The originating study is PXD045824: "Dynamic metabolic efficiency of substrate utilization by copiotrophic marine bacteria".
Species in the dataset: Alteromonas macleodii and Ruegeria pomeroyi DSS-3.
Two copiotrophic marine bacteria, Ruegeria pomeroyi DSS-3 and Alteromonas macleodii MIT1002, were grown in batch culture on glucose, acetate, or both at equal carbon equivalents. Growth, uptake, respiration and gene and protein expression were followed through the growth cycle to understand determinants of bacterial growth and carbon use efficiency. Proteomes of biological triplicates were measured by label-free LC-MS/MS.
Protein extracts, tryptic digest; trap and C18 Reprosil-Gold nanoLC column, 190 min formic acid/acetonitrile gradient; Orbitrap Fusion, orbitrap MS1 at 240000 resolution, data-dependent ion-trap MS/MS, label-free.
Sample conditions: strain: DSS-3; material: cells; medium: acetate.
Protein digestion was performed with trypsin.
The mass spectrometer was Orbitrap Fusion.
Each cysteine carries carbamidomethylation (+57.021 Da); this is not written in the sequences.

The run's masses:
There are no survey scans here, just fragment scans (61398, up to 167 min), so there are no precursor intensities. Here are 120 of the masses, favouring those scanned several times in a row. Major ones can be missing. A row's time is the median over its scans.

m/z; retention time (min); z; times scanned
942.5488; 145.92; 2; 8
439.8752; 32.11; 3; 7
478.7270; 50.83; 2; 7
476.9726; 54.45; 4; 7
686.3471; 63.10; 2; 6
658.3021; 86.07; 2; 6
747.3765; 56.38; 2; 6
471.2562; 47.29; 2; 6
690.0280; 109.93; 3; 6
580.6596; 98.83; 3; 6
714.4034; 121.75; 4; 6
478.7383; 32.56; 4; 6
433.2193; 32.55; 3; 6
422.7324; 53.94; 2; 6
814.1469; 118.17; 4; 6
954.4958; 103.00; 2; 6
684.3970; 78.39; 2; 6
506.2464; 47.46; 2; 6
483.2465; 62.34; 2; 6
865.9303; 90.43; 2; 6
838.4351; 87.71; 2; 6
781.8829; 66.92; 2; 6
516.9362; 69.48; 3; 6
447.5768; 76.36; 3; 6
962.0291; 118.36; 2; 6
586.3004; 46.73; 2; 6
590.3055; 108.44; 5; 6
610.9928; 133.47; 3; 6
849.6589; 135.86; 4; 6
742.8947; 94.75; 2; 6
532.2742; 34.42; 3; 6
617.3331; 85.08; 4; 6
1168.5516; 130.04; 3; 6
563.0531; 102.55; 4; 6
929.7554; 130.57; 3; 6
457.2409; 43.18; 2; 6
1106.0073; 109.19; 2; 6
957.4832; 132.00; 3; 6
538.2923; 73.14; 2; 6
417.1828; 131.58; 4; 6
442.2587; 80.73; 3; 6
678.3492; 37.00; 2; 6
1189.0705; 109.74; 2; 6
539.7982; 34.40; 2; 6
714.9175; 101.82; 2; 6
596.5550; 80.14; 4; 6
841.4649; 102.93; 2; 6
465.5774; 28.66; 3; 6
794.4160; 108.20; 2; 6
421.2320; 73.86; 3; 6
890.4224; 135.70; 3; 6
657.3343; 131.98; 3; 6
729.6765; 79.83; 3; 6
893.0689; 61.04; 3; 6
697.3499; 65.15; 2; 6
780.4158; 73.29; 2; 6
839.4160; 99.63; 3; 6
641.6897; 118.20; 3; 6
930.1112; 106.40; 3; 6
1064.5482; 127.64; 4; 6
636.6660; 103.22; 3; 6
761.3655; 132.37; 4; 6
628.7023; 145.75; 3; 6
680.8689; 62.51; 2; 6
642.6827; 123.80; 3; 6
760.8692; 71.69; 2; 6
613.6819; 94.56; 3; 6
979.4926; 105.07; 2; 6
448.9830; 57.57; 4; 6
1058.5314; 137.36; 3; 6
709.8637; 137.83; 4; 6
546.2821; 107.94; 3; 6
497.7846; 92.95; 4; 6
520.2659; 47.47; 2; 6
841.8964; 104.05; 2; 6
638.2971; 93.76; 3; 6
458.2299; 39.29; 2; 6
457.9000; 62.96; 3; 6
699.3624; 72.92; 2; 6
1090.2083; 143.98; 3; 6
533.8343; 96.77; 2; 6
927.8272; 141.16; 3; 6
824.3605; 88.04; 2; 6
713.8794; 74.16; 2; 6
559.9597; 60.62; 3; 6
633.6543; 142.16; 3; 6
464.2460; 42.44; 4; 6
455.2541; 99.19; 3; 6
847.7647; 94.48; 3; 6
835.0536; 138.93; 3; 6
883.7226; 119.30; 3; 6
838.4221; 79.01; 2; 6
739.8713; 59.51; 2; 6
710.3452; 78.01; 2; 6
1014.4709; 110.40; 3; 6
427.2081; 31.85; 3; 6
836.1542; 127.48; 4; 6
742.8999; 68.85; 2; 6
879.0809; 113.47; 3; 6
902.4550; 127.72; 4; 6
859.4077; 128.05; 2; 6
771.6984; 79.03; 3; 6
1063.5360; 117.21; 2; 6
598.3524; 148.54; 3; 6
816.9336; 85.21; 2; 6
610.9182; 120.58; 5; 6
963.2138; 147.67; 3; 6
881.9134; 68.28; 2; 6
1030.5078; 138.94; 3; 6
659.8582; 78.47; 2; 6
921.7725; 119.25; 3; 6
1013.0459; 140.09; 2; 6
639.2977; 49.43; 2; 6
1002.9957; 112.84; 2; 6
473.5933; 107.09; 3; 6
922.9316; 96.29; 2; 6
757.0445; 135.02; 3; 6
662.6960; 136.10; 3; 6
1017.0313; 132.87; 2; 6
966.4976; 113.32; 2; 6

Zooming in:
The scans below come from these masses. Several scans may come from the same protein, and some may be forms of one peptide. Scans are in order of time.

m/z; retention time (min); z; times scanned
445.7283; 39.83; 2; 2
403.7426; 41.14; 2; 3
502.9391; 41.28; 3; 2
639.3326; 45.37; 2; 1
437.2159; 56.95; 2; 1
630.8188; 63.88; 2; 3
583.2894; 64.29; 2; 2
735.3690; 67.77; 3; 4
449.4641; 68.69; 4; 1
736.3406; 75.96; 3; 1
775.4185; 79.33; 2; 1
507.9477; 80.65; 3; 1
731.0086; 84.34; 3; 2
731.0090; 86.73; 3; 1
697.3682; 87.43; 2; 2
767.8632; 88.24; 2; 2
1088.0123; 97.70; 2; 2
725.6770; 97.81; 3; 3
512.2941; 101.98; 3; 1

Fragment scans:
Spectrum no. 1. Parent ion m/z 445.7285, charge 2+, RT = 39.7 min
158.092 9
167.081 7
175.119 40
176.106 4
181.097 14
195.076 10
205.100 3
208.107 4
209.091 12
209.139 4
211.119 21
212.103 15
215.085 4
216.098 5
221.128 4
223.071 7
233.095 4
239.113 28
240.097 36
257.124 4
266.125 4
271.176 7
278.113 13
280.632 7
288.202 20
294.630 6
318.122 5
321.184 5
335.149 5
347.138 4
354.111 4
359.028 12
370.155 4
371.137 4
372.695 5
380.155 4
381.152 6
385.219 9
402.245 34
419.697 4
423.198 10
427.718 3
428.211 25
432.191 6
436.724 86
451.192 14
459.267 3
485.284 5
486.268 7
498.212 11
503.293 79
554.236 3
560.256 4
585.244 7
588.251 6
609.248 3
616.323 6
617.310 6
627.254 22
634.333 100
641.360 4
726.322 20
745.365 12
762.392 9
Match: QQMTNLR, almost certain
Source protein: Large ribosomal subunit protein uL13 (rplM, Q5LSS5)
Ions assigned: y1-NH3 158.092, y1 175.119, MT-CO internal 205.100, MT-H2O internal 215.085, TN internal 216.098, MT internal 233.095, b2-H2O 239.113, b2-NH3 240.097, b2 257.124, y2-NH3 271.176, y2 288.202, MTN internal 347.138, b3-H2O 370.155, b3-NH3 371.137, y6-H2O(2+) 372.695, y3-NH3 385.219, y3 402.245, precursor-H2O(2+) 436.724, y4-H2O 485.284, y4-NH3 486.268, y4 503.293, b5-H2O 585.244, y5-H2O 616.323, y5-NH3 617.310, y5 634.333, y6-NH3 745.365, y6 762.392

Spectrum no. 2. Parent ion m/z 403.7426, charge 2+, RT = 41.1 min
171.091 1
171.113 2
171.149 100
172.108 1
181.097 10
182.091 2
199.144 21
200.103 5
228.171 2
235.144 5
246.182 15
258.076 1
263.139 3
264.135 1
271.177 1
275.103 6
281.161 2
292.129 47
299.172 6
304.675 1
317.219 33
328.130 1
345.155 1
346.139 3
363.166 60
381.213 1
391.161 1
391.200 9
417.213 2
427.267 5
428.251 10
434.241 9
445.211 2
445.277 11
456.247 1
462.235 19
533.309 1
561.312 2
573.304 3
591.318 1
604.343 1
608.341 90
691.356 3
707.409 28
Match: VVYQAVK, almost certain
Source protein: Large ribosomal subunit protein uL13 (rplM, Q5LSS5)
Ions assigned: AV internal 171.113, a2 171.149, QA-CO internal 172.108, b2 199.144, QA internal 200.103, y2-H2O 228.171, VY-CO internal 235.144, y2 246.182, VY internal 263.139, YQ-CO internal 264.135, YQ internal 292.129, QAV internal 299.172, y5(2+) 304.675, y3 317.219, YQA internal 363.166, VYQ internal 391.200, y4-H2O 427.267, y4-NH3 428.251, y4 445.277, VYQA internal 462.235, y5-NH3 591.318, y5 608.341, y6 707.409

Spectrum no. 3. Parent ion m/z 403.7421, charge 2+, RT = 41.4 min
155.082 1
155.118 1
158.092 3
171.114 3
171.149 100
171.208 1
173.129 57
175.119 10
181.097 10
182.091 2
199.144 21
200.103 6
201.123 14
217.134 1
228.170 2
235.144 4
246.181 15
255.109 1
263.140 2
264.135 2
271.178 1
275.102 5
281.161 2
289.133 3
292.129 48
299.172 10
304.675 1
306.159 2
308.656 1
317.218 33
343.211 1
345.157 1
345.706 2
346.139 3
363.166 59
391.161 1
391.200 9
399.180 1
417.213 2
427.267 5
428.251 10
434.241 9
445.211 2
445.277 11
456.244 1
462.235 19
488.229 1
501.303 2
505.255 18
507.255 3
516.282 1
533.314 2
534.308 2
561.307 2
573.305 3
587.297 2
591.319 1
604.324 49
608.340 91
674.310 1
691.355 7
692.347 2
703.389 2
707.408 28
The same precursor as scan 2 and at about the same time. Recurring here: that scan's b2, y2, y3, y4, y5, y5(2+) and y6.
Match: VVYQAVK, almost certain
Source protein: Large ribosomal subunit protein uL13 (rplM, Q5LSS5)
Ions assigned: AV internal 171.114, a2 171.149, b2 199.144, QA internal 200.103, y2-H2O 228.170, VY-CO internal 235.144, y2 246.181, VY internal 263.140, YQ-CO internal 264.135, YQ internal 292.129, QAV internal 299.172, y5(2+) 304.675, y3 317.218, YQA internal 363.166, VYQ internal 391.200, y4-H2O 427.267, y4-NH3 428.251, y4 445.277, VYQA internal 462.235, b5 561.307, y5-NH3 591.319, y5 608.340, y6 707.408

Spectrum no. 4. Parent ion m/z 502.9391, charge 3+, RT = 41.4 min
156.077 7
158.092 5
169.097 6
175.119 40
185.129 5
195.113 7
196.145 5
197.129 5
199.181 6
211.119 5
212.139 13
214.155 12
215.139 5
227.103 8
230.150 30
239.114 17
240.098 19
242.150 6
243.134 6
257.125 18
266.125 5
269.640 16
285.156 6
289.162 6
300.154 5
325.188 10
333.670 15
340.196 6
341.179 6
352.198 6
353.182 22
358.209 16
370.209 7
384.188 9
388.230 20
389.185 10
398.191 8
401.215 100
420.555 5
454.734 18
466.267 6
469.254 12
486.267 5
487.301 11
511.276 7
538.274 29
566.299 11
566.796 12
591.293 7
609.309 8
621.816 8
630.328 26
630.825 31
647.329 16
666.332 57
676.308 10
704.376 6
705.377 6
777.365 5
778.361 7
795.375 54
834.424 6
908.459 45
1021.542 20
Match: TKQQILEGAHPER, almost certain
Source protein: Large ribosomal subunit protein uL13 (rplM, Q5LSS5)
Ions assigned: y1-NH3 158.092, y1 175.119, b2-H2O 212.139, QI-CO internal 214.155, LE-CO internal 215.139, PE internal 227.103, b2 230.150, QI internal 242.150, LE internal 243.134, QQ internal 257.125, GAH internal 266.125, y4(2+) 269.640, LEG internal 300.154, y6(2+) 333.670, b3-H2O 340.196, b3-NH3 341.179, b3 358.209, QQI internal 370.209, y3-NH3 384.188, y7-H2O(2+) 389.185, y7(2+) 398.191, y3 401.215, y8(2+) 454.734, y12(3+) 469.254, b4 486.267, y9(2+) 511.276, y4 538.274, y10-H2O(2+) 566.299, y10-NH3(2+) 566.796, y5 609.309, y11-H2O(2+) 630.328, y11-NH3(2+) 630.825, y6 666.332, y7-H2O 777.365, y7 795.375, y8 908.459, y9 1021.542

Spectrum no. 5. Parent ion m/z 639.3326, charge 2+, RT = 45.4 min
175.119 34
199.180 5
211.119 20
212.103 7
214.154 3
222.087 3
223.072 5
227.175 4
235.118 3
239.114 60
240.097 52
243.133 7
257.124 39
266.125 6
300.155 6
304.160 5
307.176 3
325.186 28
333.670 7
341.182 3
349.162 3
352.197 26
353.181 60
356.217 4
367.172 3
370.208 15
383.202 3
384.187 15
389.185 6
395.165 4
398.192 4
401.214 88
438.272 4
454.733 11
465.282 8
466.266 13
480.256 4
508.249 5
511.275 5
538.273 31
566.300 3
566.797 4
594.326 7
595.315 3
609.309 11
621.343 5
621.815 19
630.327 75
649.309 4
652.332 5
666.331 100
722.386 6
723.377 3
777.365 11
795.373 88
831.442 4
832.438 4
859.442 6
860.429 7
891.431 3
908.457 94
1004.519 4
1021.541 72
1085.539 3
Relative to scan 4, this peptide measures about 229.14 Da lighter. Shared peaks include scan 4's y6, y6(2+), y7, y7(2+), y8, y8(2+), y9 and y9(2+). Shifted by that mass: scan 4's b4 to 257.124 (b2 here).
Match: QQILEGAHPER, almost certain
Source protein: Large ribosomal subunit protein uL13 (rplM, Q5LSS5)
Ions assigned: y1 175.119, IL-CO internal 199.180, IL internal 227.175, HP internal 235.118, b2-H2O 239.114, b2-NH3 240.097, LE internal 243.133, b2 257.124, GAH internal 266.125, LEG internal 300.155, y2 304.160, y6(2+) 333.670, b3-H2O 352.197, b3-NH3 353.181, ILE internal 356.217, b3 370.208, y3-H2O 383.202, y3-NH3 384.187, y7-H2O(2+) 389.185, EGAH internal 395.165, y7(2+) 398.192, y3 401.214, y8(2+) 454.733, b4-H2O 465.282, b4-NH3 466.266, y9(2+) 511.275, y4 538.273, y10-H2O(2+) 566.300, b5-H2O 594.326, y5 609.309, precursor-H2O(2+) 630.327, y6-NH3 649.309, b6-NH3 652.332, y6 666.331, b7-H2O 722.386, y7-H2O 777.365, y7 795.373, b8-H2O 859.442, b8-NH3 860.429, y8-NH3 891.431, y8 908.457, y9-NH3 1004.519, y9 1021.541, b10-H2O 1085.539

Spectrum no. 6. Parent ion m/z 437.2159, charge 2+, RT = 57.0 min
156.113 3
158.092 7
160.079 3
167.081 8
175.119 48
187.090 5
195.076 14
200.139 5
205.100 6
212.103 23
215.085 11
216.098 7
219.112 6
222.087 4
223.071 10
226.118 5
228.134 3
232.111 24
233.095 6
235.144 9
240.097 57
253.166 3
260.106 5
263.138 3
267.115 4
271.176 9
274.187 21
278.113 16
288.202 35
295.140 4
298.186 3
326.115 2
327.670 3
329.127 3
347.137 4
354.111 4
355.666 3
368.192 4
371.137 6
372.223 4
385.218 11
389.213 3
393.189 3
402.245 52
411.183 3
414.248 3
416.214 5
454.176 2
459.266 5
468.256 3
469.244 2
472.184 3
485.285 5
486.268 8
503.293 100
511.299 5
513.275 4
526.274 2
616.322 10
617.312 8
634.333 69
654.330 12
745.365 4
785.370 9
Against scan 1, the neutral mass is about 17.03 Da lighter. Shared peaks include scan 1's y1, y2, y3, y4 and y5. Shifted by that mass: that scan's b2 to 240.097.
Match: (pyro)-QQMTNLR, almost certain
Source protein: Large ribosomal subunit protein uL13 (rplM, Q5LSS5)
Ions assigned: y1-NH3 158.092, y1 175.119, NL-CO internal 200.139, MT-CO internal 205.100, a2 212.103, MT-H2O internal 215.085, TN internal 216.098, b2-H2O 222.087, b2-NH3 223.071, NL internal 228.134, QM-CO internal 232.111, MT internal 233.095, b2 240.097, QM internal 260.106, y2-NH3 271.176, y2 288.202, MTN-H2O internal 329.127, MTN internal 347.137, b3-NH3 354.111, b3 371.137, y3-NH3 385.218, y3 402.245, b4-H2O 454.176, b4 472.184, y4-H2O 485.285, y4-NH3 486.268, y4 503.293, y5-H2O 616.322, y5-NH3 617.312, y5 634.333, y6-NH3 745.365

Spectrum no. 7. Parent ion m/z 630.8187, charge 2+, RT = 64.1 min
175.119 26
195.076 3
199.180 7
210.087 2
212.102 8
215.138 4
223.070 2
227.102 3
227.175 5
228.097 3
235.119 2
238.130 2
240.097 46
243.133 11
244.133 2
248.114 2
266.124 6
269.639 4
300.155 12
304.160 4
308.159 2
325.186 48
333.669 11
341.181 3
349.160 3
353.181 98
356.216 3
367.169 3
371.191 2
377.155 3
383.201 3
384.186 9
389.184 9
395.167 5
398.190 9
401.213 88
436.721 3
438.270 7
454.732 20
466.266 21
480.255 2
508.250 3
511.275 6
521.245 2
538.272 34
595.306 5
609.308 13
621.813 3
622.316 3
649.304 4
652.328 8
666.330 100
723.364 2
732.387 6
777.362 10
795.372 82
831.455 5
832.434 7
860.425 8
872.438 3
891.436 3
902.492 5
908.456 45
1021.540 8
Against scan 5, this peptide measures about 17.03 Da lighter. Recurring here: that scan's y6, y6(2+), y7, y7(2+), y8, y8(2+), y9 and y9(2+). Moved by the same mass: that scan's b2 to 240.097, b3 to 353.181.
Match: (pyro)-QQILEGAHPER, almost certain
Source protein: Large ribosomal subunit protein uL13 (rplM, Q5LSS5)
Ions assigned: y1 175.119, IL-CO internal 199.180, a2 212.102, LE-CO internal 215.138, b2-NH3 223.070, PE internal 227.102, IL internal 227.175, HP internal 235.119, b2 240.097, LE internal 243.133, GAH internal 266.124, LEG internal 300.155, y2 304.160, a3 325.186, y6(2+) 333.669, b3 353.181, ILE internal 356.216, LEGA internal 371.191, y3-H2O 383.201, y3-NH3 384.186, y7-H2O(2+) 389.184, EGAH internal 395.167, y7(2+) 398.190, y3 401.213, a4 438.270, y8(2+) 454.732, b4 466.266, y9(2+) 511.275, y4-NH3 521.245, y4 538.272, b5 595.306, y5 609.308, precursor-H2O(2+) 621.813, precursor-H2O(2+) 13C 622.316, y6-NH3 649.304, b6 652.328, y6 666.330, b7 723.364, y7-H2O 777.362, y7 795.372, a8 832.434, b8 860.425, y8-NH3 891.436, y8 908.456, y9 1021.540

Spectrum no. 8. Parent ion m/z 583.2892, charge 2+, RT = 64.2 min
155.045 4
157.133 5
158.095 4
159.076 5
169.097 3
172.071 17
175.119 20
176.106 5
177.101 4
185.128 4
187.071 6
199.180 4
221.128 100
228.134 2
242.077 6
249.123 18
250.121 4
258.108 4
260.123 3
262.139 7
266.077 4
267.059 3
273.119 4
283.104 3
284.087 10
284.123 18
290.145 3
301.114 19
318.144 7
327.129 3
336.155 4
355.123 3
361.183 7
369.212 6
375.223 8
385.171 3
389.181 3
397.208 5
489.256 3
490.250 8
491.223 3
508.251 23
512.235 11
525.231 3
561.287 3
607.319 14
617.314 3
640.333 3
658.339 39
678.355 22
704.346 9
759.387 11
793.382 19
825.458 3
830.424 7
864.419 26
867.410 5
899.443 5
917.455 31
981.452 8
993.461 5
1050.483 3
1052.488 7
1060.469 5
Match: TFSATPADIDK, almost certain
Source protein: Large ribosomal subunit protein uL13 (rplM, Q5LSS5)
Ions assigned: SA internal 159.076, PA internal 169.097, AD internal 187.071, a2 221.128, b2 249.123, SAT internal 260.123, y2 262.139, PAD internal 284.123, b3-H2O 318.144, b3 336.155, y3 375.223, TPAD internal 385.171, b4-H2O 389.181, PADI internal 397.208, y4 490.250, PADID internal 512.235, y5 561.287, y6-H2O 640.333, y6 658.339, y7 759.387, y8 830.424, y9-H2O 899.443, y9 917.455
Probable second peptide in the scan: NGEADAVFADR [z=2] - b2 172.071, y1 175.119, y2 290.145, b3 301.114, y3 361.183, y4 508.251, y5 607.319, y6 678.355, y7 793.382, y8 864.419, y9 993.461, y10 1050.483

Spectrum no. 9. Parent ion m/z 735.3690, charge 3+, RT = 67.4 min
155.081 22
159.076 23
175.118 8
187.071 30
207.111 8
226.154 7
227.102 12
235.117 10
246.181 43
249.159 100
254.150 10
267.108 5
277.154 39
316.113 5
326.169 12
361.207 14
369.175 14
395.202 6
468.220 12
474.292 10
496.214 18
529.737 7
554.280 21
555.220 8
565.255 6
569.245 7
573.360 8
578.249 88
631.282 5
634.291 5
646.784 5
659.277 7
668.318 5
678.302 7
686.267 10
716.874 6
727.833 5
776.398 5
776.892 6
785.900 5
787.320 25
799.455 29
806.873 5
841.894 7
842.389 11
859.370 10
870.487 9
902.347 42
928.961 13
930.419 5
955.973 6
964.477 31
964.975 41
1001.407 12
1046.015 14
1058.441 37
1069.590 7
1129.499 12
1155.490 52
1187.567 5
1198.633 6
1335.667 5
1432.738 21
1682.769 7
Match: IYAGTEHPHEAQAPEVLDVK, almost certain
Source protein: Large ribosomal subunit protein uL13 (rplM, Q5LSS5)
Ions assigned: y2 246.181, a2 249.159, b2 277.154, PEV internal 326.169, y3 361.207, y4 474.292, PEVLD internal 554.280, y5 573.360, PHEAQA internal 634.291, y13(2+) 716.874, y14-H2O(2+) 776.398, y14-NH3(2+) 776.892, y7 799.455, y8 870.487, y17(2+) 928.961, y18-NH3(2+) 955.973, y18(2+) 964.477, y18(2+) 13C 964.975, y19(2+) 1046.015, y10 1069.590, y11 1198.633, y13 1432.738
Probable second peptide in the scan: DAEPGVDTMCGYR [z=2] - y1 175.118, b2 187.071, b3 316.113, y3 395.202, y6 787.320, y7 902.347, y9 1058.441, y10 1155.490

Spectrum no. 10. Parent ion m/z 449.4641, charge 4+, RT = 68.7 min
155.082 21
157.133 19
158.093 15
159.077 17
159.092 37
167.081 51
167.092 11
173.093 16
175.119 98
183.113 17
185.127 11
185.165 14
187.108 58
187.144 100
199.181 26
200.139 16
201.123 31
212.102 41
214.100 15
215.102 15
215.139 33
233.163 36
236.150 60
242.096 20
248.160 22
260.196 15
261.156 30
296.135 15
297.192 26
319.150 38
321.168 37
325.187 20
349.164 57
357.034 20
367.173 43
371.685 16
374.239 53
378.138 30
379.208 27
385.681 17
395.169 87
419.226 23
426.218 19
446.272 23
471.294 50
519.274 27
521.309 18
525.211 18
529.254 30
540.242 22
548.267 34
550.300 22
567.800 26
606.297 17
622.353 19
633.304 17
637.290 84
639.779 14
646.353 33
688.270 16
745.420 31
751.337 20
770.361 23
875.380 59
Match: EEHFYWHTGHPGGIK, about even
Source protein: Large ribosomal subunit protein uL13 (rplM, Q5LSS5), if the peptide is right
Ions assigned: Imm-W 159.092, y5(2+) 236.150, y2 260.196, y4 374.239, b3-H2O 378.138, y5 471.294, b4-H2O 525.211, b5-H2O 688.270

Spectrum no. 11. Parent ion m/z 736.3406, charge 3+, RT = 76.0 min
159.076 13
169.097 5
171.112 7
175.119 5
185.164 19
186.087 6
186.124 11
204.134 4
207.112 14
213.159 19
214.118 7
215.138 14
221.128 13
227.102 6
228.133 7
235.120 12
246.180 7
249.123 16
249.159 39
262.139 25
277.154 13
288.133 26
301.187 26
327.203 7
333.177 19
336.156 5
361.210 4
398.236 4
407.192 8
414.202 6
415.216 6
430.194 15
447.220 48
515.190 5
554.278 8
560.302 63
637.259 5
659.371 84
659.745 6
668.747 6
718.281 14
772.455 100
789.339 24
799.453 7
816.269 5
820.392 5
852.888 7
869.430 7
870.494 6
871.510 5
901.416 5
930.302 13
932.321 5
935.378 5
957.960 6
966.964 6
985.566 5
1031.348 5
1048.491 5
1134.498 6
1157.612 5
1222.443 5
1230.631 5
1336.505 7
Match: ASFTPHM(ox)DM(ox)GDNVIVINADK, almost certain
Source protein: Large ribosomal subunit protein uL13 (rplM, Q5LSS5)
Ions assigned: b2 159.076, VI-CO internal 185.164, NA internal 186.087, NV-CO internal 186.124, VI internal 213.159, NV internal 214.118, FT-CO internal 221.128, IN internal 228.133, PH internal 235.120, FT internal 249.123, y2 262.139, b3-H2O 288.133, NVI internal 327.203, y3 333.177, SFT internal 336.156, VINA internal 398.236, b4 407.192, y4-NH3 430.194, y4 447.220, y5 560.302, y6 659.371, b12-H2O(2+) 659.745, b12(2+) 668.747, b13(2+) 718.281, y7 772.455, y9 985.566, y11 1157.612, b11 1222.443

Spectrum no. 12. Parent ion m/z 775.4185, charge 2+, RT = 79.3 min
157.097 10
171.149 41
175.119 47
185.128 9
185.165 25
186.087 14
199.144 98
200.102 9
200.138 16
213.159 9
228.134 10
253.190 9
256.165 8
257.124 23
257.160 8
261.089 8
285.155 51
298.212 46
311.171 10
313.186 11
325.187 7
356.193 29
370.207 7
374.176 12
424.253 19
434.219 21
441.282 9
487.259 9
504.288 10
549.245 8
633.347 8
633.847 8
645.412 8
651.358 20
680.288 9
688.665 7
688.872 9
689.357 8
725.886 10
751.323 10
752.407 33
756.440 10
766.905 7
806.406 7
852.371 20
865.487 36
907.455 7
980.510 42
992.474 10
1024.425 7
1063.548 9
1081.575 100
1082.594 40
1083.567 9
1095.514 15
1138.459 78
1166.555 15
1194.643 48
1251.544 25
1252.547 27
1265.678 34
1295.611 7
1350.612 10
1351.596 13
Match: VGQALTDLTFSNKR, almost certain
Source protein: Large ribosomal subunit protein uL22 (rplV, Q5LW57)
Ions assigned: b2 157.097, y1 175.119, GQA internal 257.124, a3 257.160, b3 285.155, QAL internal 313.186, b4 356.193, GQAL internal 370.207, y4-NH3 487.259, y4 504.288, y11(2+) 633.347, y11(2+) 13C 633.847, y5 651.358, y12-NH3(2+) 688.872, y13(2+) 725.886, y6 752.407, precursor-NH3(2+) 766.905, y7 865.487, y8 980.510, y9-H2O 1063.548, y9 1081.575, y10 1194.643, y11 1265.678
Probable second peptide in the scan: VVVIGGGDTAMDCVR [z=2] - b2 199.144, b3 298.212, y3 434.219, y4 549.245, y5 680.288, y6 751.323, y7 852.371, y11 1138.459, y12 1251.544, y13 1350.612

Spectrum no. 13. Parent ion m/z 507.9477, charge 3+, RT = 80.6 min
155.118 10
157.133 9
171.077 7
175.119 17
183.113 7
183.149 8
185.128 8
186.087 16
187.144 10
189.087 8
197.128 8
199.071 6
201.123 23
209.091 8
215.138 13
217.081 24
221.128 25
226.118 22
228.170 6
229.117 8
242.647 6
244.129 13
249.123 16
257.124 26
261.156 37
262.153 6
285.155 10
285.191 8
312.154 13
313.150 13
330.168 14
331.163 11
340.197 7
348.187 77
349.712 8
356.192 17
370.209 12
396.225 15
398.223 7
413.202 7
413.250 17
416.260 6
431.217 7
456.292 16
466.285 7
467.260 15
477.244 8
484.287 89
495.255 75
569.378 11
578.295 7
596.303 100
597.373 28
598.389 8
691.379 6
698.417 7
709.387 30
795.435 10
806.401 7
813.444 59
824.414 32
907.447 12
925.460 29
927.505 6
Match: KVGQALTDLTFSNK, almost certain
Source protein: Large ribosomal subunit protein uL22 (rplV, Q5LW57)
Ions assigned: AL-CO internal 157.133, AL internal 185.128, GQ internal 186.087, LT-CO internal 187.144, TD-CO internal 189.087, LT-H2O internal 197.128, TD-H2O internal 199.071, DL-CO internal 201.123, LT internal 215.138, TD internal 217.081, TF-CO internal 221.128, b2 228.170, DL internal 229.117, b5(2+) 242.647, y2-NH3 244.129, TF internal 249.123, GQA internal 257.124, y2 261.156, VGQ internal 285.155, b3 285.191, LTD-H2O internal 312.154, LTD internal 330.168, y3-NH3 331.163, y3 348.187, b7(2+) 349.712, VGQA internal 356.192, GQAL internal 370.209, b4-NH3 396.225, b8-H2O(2+) 398.223, b4 413.250, a5 456.292, b5-NH3 467.260, y4-H2O 477.244, b5 484.287, y4 495.255, a6 569.378, y5-H2O 578.295, y5 596.303, b6 597.373, y6-H2O 691.379, b7 698.417, y6 709.387, b8-H2O 795.435, y7-H2O 806.401, b8 813.444, y7 824.414, y8-H2O 907.447, y8 925.460

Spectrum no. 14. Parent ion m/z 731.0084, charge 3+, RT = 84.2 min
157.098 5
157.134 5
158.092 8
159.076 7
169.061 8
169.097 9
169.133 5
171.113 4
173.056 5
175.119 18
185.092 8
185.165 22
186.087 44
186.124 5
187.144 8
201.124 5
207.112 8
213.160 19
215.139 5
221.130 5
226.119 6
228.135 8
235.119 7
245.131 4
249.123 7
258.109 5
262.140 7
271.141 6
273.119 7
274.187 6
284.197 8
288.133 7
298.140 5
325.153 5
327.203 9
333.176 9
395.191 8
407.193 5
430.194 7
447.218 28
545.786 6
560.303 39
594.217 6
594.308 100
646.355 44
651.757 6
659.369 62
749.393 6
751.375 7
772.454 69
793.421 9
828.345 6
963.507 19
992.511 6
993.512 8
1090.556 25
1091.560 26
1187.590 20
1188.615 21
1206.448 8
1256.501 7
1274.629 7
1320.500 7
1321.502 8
Against scan 11, this peptide measures about 16.00 Da lighter. Shared peaks include that scan's b2, b4, y2, y3, y4, y5, y6 and y7. Moved by the same mass: that scan's b11 to 1206.448.
Match: ASFTPHMDM(ox)GDNVIVINADK, about even; alternatively ASFTPHM(ox)DMGDNVIVINADK, about even
Source protein: Large ribosomal subunit protein uL13 (rplM, Q5LSS5)
Ions assigned (top candidate): b2 159.076, y2 262.140, b3-H2O 288.133, NVI internal 327.203, y3 333.176, b4 407.193, y4-NH3 430.194, y4 447.218, y5 560.303, b12-H2O(2+) 651.757, y6 659.369, y7 772.454, b11 1206.448, b12-CH4SO 1256.501, b12 1320.500, b12 13C 1321.502
Probable second peptide in the scan: NASPPAEFPPASFK [z=2] - b2 186.087, b3 273.119, y6 646.355, y7 793.421, y10 1090.556

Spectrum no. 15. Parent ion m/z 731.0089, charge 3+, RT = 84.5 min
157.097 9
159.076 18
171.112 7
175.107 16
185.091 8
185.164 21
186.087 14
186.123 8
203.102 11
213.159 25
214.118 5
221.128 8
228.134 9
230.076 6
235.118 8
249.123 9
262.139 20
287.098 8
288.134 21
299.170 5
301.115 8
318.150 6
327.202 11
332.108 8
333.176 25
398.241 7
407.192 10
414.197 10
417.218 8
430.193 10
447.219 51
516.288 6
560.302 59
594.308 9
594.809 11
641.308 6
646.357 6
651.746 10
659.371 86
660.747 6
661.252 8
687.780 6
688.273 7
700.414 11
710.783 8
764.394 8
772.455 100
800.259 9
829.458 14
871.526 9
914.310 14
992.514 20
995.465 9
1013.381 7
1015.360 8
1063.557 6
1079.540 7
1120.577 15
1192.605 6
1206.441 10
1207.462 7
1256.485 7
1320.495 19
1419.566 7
Compared with scan 11, the neutral mass is about 16.00 Da lighter. The peaks in common include that scan's b2, b4, y2, y3, y4, y5, y6 and y7. Moved by the same mass, divided by the ion's charge: that scan's b12(2+) to 660.747.
Match: ASFTPHMDM(ox)GDNVIVINADK, about even; alternatively ASFTPHM(ox)DMGDNVIVINADK, about even
Source protein: Large ribosomal subunit protein uL13 (rplM, Q5LSS5)
Ions assigned (top candidate): b2 159.076, VI-CO internal 185.164, NA internal 186.087, NV-CO internal 186.123, VI internal 213.159, NV internal 214.118, FT-CO internal 221.128, IN internal 228.134, DN internal 230.076, PH internal 235.118, FT internal 249.123, y2 262.139, GDN internal 287.098, b3-H2O 288.134, INA internal 299.170, NAD internal 301.115, NVI internal 327.202, y3 333.176, VINA internal 398.241, b4 407.192, INAD internal 414.197, y4-NH3 430.193, y4 447.219, y5 560.302, b6 641.308, b12-H2O(2+) 651.746, y6 659.371, b12(2+) 660.747, b12(2+) 13C 661.252, y7 772.455, y8 871.526, b12 1320.495, b13 1419.566

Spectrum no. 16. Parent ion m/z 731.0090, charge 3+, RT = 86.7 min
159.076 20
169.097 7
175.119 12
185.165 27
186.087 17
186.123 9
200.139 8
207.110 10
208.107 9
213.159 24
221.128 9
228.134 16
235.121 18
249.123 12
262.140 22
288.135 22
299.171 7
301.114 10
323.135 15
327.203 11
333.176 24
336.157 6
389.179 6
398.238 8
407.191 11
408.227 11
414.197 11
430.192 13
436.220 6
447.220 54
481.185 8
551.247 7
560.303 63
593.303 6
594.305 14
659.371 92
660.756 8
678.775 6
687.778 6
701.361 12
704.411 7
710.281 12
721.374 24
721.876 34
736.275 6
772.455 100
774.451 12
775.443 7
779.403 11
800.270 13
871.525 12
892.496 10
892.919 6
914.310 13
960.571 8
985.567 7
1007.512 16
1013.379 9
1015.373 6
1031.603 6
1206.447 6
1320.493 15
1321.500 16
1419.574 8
Compared with scan 11, the neutral mass is about 15.99 Da lighter. Recurring here: scan 11's b4, y2, y3, y4, y5, y6, y7 and y9. Moved by the same mass, divided by the ion's charge: scan 11's b11 to 1206.447, b12(2+) to 660.756, b13(2+) to 710.281.
Match: ASFTPHMDM(ox)GDNVIVINADK, about even; alternatively ASFTPHM(ox)DMGDNVIVINADK, about even
Source protein: Large ribosomal subunit protein uL13 (rplM, Q5LSS5)
Ions assigned (top candidate): b2 159.076, VI-CO internal 185.165, NA internal 186.087, IN-CO internal 200.139, VI internal 213.159, FT-CO internal 221.128, IN internal 228.134, PH internal 235.121, FT internal 249.123, y2 262.140, b3-H2O 288.135, INA internal 299.171, NAD internal 301.114, NVI internal 327.203, y3 333.176, SFT internal 336.157, b4-H2O 389.179, VINA internal 398.238, b4 407.191, INAD internal 414.197, y4-NH3 430.192, y4 447.220, PHMD internal 481.185, y5 560.303, y6 659.371, b12(2+) 660.756, b13(2+) 710.281, y7 772.455, y8 871.525, y16(2+) 892.919, y9 985.567, b11 1206.447, b12 1320.493, b12 13C 1321.500, b13 1419.574

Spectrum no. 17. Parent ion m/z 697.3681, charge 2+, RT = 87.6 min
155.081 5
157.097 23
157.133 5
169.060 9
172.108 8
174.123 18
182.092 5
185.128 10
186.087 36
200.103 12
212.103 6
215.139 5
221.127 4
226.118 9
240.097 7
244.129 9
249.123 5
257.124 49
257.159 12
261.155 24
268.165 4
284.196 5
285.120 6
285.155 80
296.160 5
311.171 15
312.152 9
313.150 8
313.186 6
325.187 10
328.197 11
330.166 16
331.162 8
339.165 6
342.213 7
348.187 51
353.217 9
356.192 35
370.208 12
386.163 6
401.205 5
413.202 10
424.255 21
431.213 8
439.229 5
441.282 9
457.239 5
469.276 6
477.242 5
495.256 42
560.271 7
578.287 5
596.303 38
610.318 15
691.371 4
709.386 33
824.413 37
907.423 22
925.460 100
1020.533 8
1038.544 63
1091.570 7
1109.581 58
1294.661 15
Against scan 13, this peptide measures about 128.10 Da lighter. Shared peaks include scan 13's y2, y3, y4, y5, y6, y7 and y8. Shifted by that mass: that scan's b3 to 157.097 (b2 here), b4 to 285.155 (b3 here), b5 to 356.192 (b4 here), b6 to 469.276 (b5 here).
Match: VGQALTDLTFSNK, almost certain
Source protein: Large ribosomal subunit protein uL22 (rplV, Q5LW57)
Ions assigned: b2 157.097, AL-CO internal 157.133, QA-CO internal 172.108, AL internal 185.128, GQ internal 186.087, QA internal 200.103, LT internal 215.139, TF-CO internal 221.127, y2-NH3 244.129, TF internal 249.123, GQA internal 257.124, a3 257.159, y2 261.155, b3 285.155, LTD-H2O internal 312.152, QAL internal 313.186, a4 328.197, LTD internal 330.166, y3-NH3 331.162, b4-NH3 339.165, y3 348.187, b4 356.192, GQAL internal 370.208, ALTD internal 401.205, TDLT internal 431.213, a5 441.282, b5 469.276, y4-H2O 477.242, y4 495.256, y5-H2O 578.287, y5 596.303, y11-H2O(2+) 610.318, y6-H2O 691.371, y6 709.386, y7 824.413, y8 925.460, y9-H2O 1020.533, y9 1038.544, y10-H2O 1091.570, y10 1109.581, y12 1294.661

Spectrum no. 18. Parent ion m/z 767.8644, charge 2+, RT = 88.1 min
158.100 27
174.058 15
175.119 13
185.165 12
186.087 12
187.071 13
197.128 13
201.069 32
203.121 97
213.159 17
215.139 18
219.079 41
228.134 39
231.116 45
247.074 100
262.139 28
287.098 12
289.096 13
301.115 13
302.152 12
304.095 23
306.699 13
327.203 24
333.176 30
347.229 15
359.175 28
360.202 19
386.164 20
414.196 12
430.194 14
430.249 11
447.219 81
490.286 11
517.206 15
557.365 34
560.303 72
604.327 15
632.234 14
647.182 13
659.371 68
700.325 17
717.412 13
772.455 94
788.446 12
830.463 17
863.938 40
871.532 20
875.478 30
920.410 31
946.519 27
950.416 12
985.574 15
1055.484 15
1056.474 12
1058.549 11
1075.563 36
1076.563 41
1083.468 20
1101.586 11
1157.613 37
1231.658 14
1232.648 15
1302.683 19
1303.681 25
Against scan 11, the neutral mass is about 672.29 Da lighter. Shared peaks include that scan's y2, y3, y4, y5, y6, y7, y9 and y11.
Match: MDMGDNVIVINADK, almost certain
Source protein: Large ribosomal subunit protein uL13 (rplM, Q5LSS5)
Ions assigned: a2 219.079, b2 247.074, y2 262.139, GDN internal 287.098, NAD internal 301.115, DMG internal 304.095, NVI internal 327.203, y3 333.176, GDNV internal 386.164, INAD internal 414.196, y4-NH3 430.194, y4 447.219, y5 560.303, b6-NH3 647.182, y6 659.371, y7 772.455, y9 985.574, y11 1157.613

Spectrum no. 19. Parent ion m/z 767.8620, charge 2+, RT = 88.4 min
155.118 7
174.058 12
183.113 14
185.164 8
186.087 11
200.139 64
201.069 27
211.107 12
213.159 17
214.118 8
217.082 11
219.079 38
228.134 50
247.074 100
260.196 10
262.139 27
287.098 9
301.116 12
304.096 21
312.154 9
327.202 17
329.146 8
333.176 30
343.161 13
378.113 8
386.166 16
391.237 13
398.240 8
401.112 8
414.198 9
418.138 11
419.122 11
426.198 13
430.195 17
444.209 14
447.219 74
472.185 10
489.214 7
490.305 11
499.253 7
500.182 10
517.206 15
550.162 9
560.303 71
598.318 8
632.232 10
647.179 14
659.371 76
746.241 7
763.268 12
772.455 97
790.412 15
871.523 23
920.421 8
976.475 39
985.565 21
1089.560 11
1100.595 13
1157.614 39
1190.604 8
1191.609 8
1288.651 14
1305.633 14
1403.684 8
The same precursor as scan 18 and at about the same time. The peaks in common include scan 18's y2, y3, y4, y5, y6, y7, y9 and y11.
Match: MDMGDNVIVINADK, almost certain
Source protein: Large ribosomal subunit protein uL13 (rplM, Q5LSS5)
Ions assigned: VI-CO internal 185.164, NA internal 186.087, IN-CO internal 200.139, VI internal 213.159, NV internal 214.118, a2 219.079, IN internal 228.134, b2 247.074, y2 262.139, GDN internal 287.098, NAD internal 301.116, DMG internal 304.096, NVI internal 327.202, DNV internal 329.146, y3 333.176, b3 378.113, GDNV internal 386.166, VINA internal 398.240, INAD internal 414.198, MGDN internal 418.138, DMGD internal 419.122, y4-NH3 430.195, y4 447.219, b5 550.162, y5 560.303, b6-NH3 647.179, y6 659.371, b7-NH3 746.241, b7 763.268, y7 772.455, y8 871.523, y9 985.565, y10 1100.595, y11 1157.614, y12 1288.651, y13 1403.684

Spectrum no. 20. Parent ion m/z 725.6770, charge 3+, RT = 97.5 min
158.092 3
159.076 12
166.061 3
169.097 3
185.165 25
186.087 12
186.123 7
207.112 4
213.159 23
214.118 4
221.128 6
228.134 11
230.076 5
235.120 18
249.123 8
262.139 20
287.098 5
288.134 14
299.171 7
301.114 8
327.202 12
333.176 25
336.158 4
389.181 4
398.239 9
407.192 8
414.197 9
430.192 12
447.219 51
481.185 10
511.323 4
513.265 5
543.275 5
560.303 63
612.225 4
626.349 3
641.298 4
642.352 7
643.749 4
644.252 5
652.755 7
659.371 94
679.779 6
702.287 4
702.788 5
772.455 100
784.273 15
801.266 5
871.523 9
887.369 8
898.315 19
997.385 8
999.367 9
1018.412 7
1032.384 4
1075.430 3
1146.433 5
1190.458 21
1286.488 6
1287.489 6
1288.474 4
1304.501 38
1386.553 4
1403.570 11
Relative to scan 11, the neutral mass is about 31.99 Da lighter. The peaks in common include scan 11's b2, b4, y2, y3, y4, y5, y6 and y7. Moved by the same mass, divided by the ion's charge: that scan's b11 to 1190.458, b12(2+) to 652.755, b13(2+) to 702.287.
Match: ASFTPHMDMGDNVIVINADK, almost certain
Source protein: Large ribosomal subunit protein uL13 (rplM, Q5LSS5)
Ions assigned: NA-CO internal 158.092, b2 159.076, VI-CO internal 185.165, NA internal 186.087, NV-CO internal 186.123, VI internal 213.159, NV internal 214.118, FT-CO internal 221.128, IN internal 228.134, DN internal 230.076, PH internal 235.120, FT internal 249.123, y2 262.139, GDN internal 287.098, b3-H2O 288.134, INA internal 299.171, NAD internal 301.114, NVI internal 327.202, y3 333.176, SFT internal 336.158, b4-H2O 389.181, VINA internal 398.239, b4 407.192, INAD internal 414.197, y4-NH3 430.192, y4 447.219, PHMD internal 481.185, y5-NH3 543.275, y5 560.303, PHMDM internal 612.225, b6 641.298, b12-H2O(2+) 643.749, b12-H2O(2+) 13C 644.252, b12(2+) 652.755, y6 659.371, b13(2+) 702.287, b13(2+) 13C 702.788, y7 772.455, y8 871.523, b8 887.369, b9 1018.412, b10 1075.430, b11 1190.458, b12-H2O 1286.488, b12-H2O 13C 1287.489, b12 1304.501, b13-NH3 1386.553, b13 1403.570

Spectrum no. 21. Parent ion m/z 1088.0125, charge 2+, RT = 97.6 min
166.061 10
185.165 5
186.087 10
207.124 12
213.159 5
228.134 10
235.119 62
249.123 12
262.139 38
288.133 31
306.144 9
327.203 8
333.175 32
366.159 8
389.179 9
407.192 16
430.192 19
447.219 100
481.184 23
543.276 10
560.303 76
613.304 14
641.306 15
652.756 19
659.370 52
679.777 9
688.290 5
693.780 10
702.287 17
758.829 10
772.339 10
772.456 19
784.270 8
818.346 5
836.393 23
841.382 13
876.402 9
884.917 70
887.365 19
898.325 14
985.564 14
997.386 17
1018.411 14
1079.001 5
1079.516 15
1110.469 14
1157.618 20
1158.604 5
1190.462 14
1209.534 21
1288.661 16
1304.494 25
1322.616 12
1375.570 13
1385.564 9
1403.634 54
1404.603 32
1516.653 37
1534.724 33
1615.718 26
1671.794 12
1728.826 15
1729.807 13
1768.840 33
Same neutral mass as scan 20, at another charge and at about the same time. Recurring here: that scan's b12(2+), b13(2+), y2, y3, y4, y5, y6 and y7.
Match: ASFTPHMDMGDNVIVINADK, almost certain
Source protein: Large ribosomal subunit protein uL13 (rplM, Q5LSS5)
Ions assigned: VI-CO internal 185.165, NA internal 186.087, PH-CO internal 207.124, VI internal 213.159, IN internal 228.134, PH internal 235.119, FT internal 249.123, y2 262.139, b3-H2O 288.133, b3 306.144, NVI internal 327.203, y3 333.175, PHM internal 366.159, b4-H2O 389.179, b4 407.192, y4-NH3 430.192, y4 447.219, PHMD internal 481.184, y5-NH3 543.276, y5 560.303, a6 613.304, b6 641.306, b12(2+) 652.756, y6 659.370, b13-NH3(2+) 693.780, b13(2+) 702.287, b14(2+) 758.829, b7 772.339, y7 772.456, y15(2+) 836.393, y16-NH3(2+) 876.402, y16(2+) 884.917, b8 887.365, y9 985.564, b9 1018.411, precursor-H2O(2+) 1079.001, y11 1157.618, b11 1190.462, y12 1288.661, b12 1304.494, b13-H2O 1385.564, b14 1516.653, y14 1534.724, b15 1615.718, y15 1671.794, b16 1728.826, y16 1768.840

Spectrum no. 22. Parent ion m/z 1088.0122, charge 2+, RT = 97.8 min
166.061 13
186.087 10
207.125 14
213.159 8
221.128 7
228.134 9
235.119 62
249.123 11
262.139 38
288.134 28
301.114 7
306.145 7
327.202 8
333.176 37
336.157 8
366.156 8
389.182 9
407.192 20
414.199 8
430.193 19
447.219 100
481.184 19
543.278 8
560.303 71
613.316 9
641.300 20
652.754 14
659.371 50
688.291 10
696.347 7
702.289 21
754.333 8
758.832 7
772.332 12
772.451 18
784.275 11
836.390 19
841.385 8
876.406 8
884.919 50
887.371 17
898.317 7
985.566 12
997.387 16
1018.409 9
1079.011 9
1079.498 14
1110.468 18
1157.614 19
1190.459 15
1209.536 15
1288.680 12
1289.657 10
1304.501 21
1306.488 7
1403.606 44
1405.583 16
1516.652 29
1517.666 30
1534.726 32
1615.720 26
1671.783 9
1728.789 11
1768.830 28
Same precursor as scan 21 and at about the same time. Recurring here: scan 21's y7, y9, y11, y14, y15, y15(2+), y16 and y16(2+).
Match: ASFTPHMDMGDNVIVINADK, almost certain
Source protein: Large ribosomal subunit protein uL13 (rplM, Q5LSS5)
Ions assigned: NA internal 186.087, PH-CO internal 207.125, VI internal 213.159, FT-CO internal 221.128, IN internal 228.134, PH internal 235.119, FT internal 249.123, y2 262.139, b3-H2O 288.134, NAD internal 301.114, b3 306.145, NVI internal 327.202, y3 333.176, SFT internal 336.157, PHM internal 366.156, b4-H2O 389.182, b4 407.192, INAD internal 414.199, y4-NH3 430.193, y4 447.219, PHMD internal 481.184, y5-NH3 543.278, y5 560.303, b6 641.300, b12(2+) 652.754, y6 659.371, b13(2+) 702.289, b7-H2O 754.333, b14(2+) 758.832, y7 772.451, y15(2+) 836.390, y16-NH3(2+) 876.406, y16(2+) 884.919, b8 887.371, y9 985.566, b9 1018.409, precursor-H2O(2+) 1079.011, precursor-NH3(2+) 1079.498, y11 1157.614, b11 1190.459, b12 1304.501, b14 1516.652, b14 13C 1517.666, y14 1534.726, b15 1615.720, y15 1671.783, y16 1768.830

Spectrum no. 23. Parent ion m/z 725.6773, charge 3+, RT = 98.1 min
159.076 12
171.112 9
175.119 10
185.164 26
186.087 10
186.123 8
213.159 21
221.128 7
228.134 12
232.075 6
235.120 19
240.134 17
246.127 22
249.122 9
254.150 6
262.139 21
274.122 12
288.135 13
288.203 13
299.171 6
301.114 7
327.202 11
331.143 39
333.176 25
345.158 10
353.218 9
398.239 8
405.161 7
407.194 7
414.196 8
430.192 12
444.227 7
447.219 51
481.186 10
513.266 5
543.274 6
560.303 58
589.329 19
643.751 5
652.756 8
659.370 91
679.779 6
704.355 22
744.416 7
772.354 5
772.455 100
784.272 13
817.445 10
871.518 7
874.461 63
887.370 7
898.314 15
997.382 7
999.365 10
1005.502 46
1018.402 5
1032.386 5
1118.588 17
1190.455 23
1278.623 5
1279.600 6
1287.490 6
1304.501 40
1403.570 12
The same neutral mass as scan 22, at another charge and at about the same time. Recurring here: that scan's b12, b12(2+), y2, y3, y4, y5, y6 and y7.
Match: ASFTPHMDMGDNVIVINADK, almost certain
Source protein: Large ribosomal subunit protein uL13 (rplM, Q5LSS5)
Ions assigned: b2 159.076, VI-CO internal 185.164, NA internal 186.087, VI internal 213.159, FT-CO internal 221.128, IN internal 228.134, PH internal 235.120, FT internal 249.122, y2 262.139, b3-H2O 288.135, INA internal 299.171, NAD internal 301.114, NVI internal 327.202, y3 333.176, VINA internal 398.239, b4 407.194, INAD internal 414.196, y4-NH3 430.192, y4 447.219, PHMD internal 481.186, y5-NH3 543.274, y5 560.303, b12-H2O(2+) 643.751, b12(2+) 652.756, y6 659.370, y7 772.455, y8 871.518, b8 887.370, b9 1018.402, b11 1190.455, b12 1304.501, b13 1403.570

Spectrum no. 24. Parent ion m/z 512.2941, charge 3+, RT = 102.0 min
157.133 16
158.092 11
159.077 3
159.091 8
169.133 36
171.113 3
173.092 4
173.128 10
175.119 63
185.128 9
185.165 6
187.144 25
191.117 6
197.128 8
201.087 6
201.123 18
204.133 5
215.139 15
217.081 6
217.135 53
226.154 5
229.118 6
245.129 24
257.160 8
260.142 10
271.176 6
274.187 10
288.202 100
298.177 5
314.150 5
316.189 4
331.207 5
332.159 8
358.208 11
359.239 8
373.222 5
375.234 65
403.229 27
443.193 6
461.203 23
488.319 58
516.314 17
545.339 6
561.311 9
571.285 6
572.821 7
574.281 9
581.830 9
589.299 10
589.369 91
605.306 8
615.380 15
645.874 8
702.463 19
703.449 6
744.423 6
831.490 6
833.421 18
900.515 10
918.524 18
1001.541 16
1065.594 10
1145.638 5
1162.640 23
Match: IMKPFSELTITVR, almost certain
Source protein: Large ribosomal subunit protein uL22 (rplV, Q5LW57)
Ions assigned: y1-NH3 158.092, TV-CO internal 173.128, y1 175.119, LT-CO internal 187.144, LT-H2O internal 197.128, TV internal 201.123, LT internal 215.139, SE internal 217.081, a2 217.135, KP internal 226.154, b2 245.129, y2-NH3 257.160, MK internal 260.142, y2 274.187, TIT-H2O internal 298.177, PFS-H2O internal 314.150, TIT internal 316.189, PFS internal 332.159, y3-NH3 358.208, b3 373.222, y3 375.234, PFSE internal 461.203, y4 488.319, y10-H2O(2+) 572.821, y10(2+) 581.830, y5 589.369, y11(2+) 645.874, y7 831.490, b7 833.421, y8-H2O 900.515, y8 918.524, y9 1065.594, y10 1162.640

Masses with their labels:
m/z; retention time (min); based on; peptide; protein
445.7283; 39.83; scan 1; QQMTNLR; rplM
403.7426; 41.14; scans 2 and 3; VVYQAVK; rplM
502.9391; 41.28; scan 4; TKQQILEGAHPER; rplM
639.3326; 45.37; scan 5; QQILEGAHPER; rplM
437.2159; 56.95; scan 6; (pyro)-QQMTNLR; rplM
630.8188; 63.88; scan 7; (pyro)-QQILEGAHPER; rplM
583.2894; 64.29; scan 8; TFSATPADIDK; rplM
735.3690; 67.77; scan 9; IYAGTEHPHEAQAPEVLDVK; rplM
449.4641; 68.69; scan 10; EEHFYWHTGHPGGIK (uncertain); rplM, if the peptide is right
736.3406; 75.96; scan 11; ASFTPHM(ox)DM(ox)GDNVIVINADK; rplM
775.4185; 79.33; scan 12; VGQALTDLTFSNKR; rplV
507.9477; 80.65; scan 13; KVGQALTDLTFSNK; rplV
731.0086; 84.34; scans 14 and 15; ASFTPHMDM(ox)GDNVIVINADK (site uncertain); rplM
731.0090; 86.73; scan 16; ASFTPHMDM(ox)GDNVIVINADK (site uncertain); rplM
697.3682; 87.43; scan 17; VGQALTDLTFSNK; rplV
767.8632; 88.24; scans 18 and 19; MDMGDNVIVINADK; rplM
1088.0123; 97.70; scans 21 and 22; ASFTPHMDMGDNVIVINADK; rplM
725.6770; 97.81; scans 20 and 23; ASFTPHMDMGDNVIVINADK; rplM
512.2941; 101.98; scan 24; IMKPFSELTITVR; rplV

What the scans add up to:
- Scans 1, 2, 3, 4, 5, 6, 7, 8, 9, 11, 14, 15, 16, 18, 19, 20, 21, 22 and 23: 8 peptides of Large ribosomal subunit protein uL13 (rplM, Q5LSS5). These scans cover residues 3-13, 42-61, 87-106 and 117-143 of its 152 residues. Scan 10 may belong here too.
- Scans 12, 13, 17 and 24: 4 peptides of Large ribosomal subunit protein uL22 (rplV, Q5LW57). These scans cover residues 40-54 and 108-120 of its 126 residues.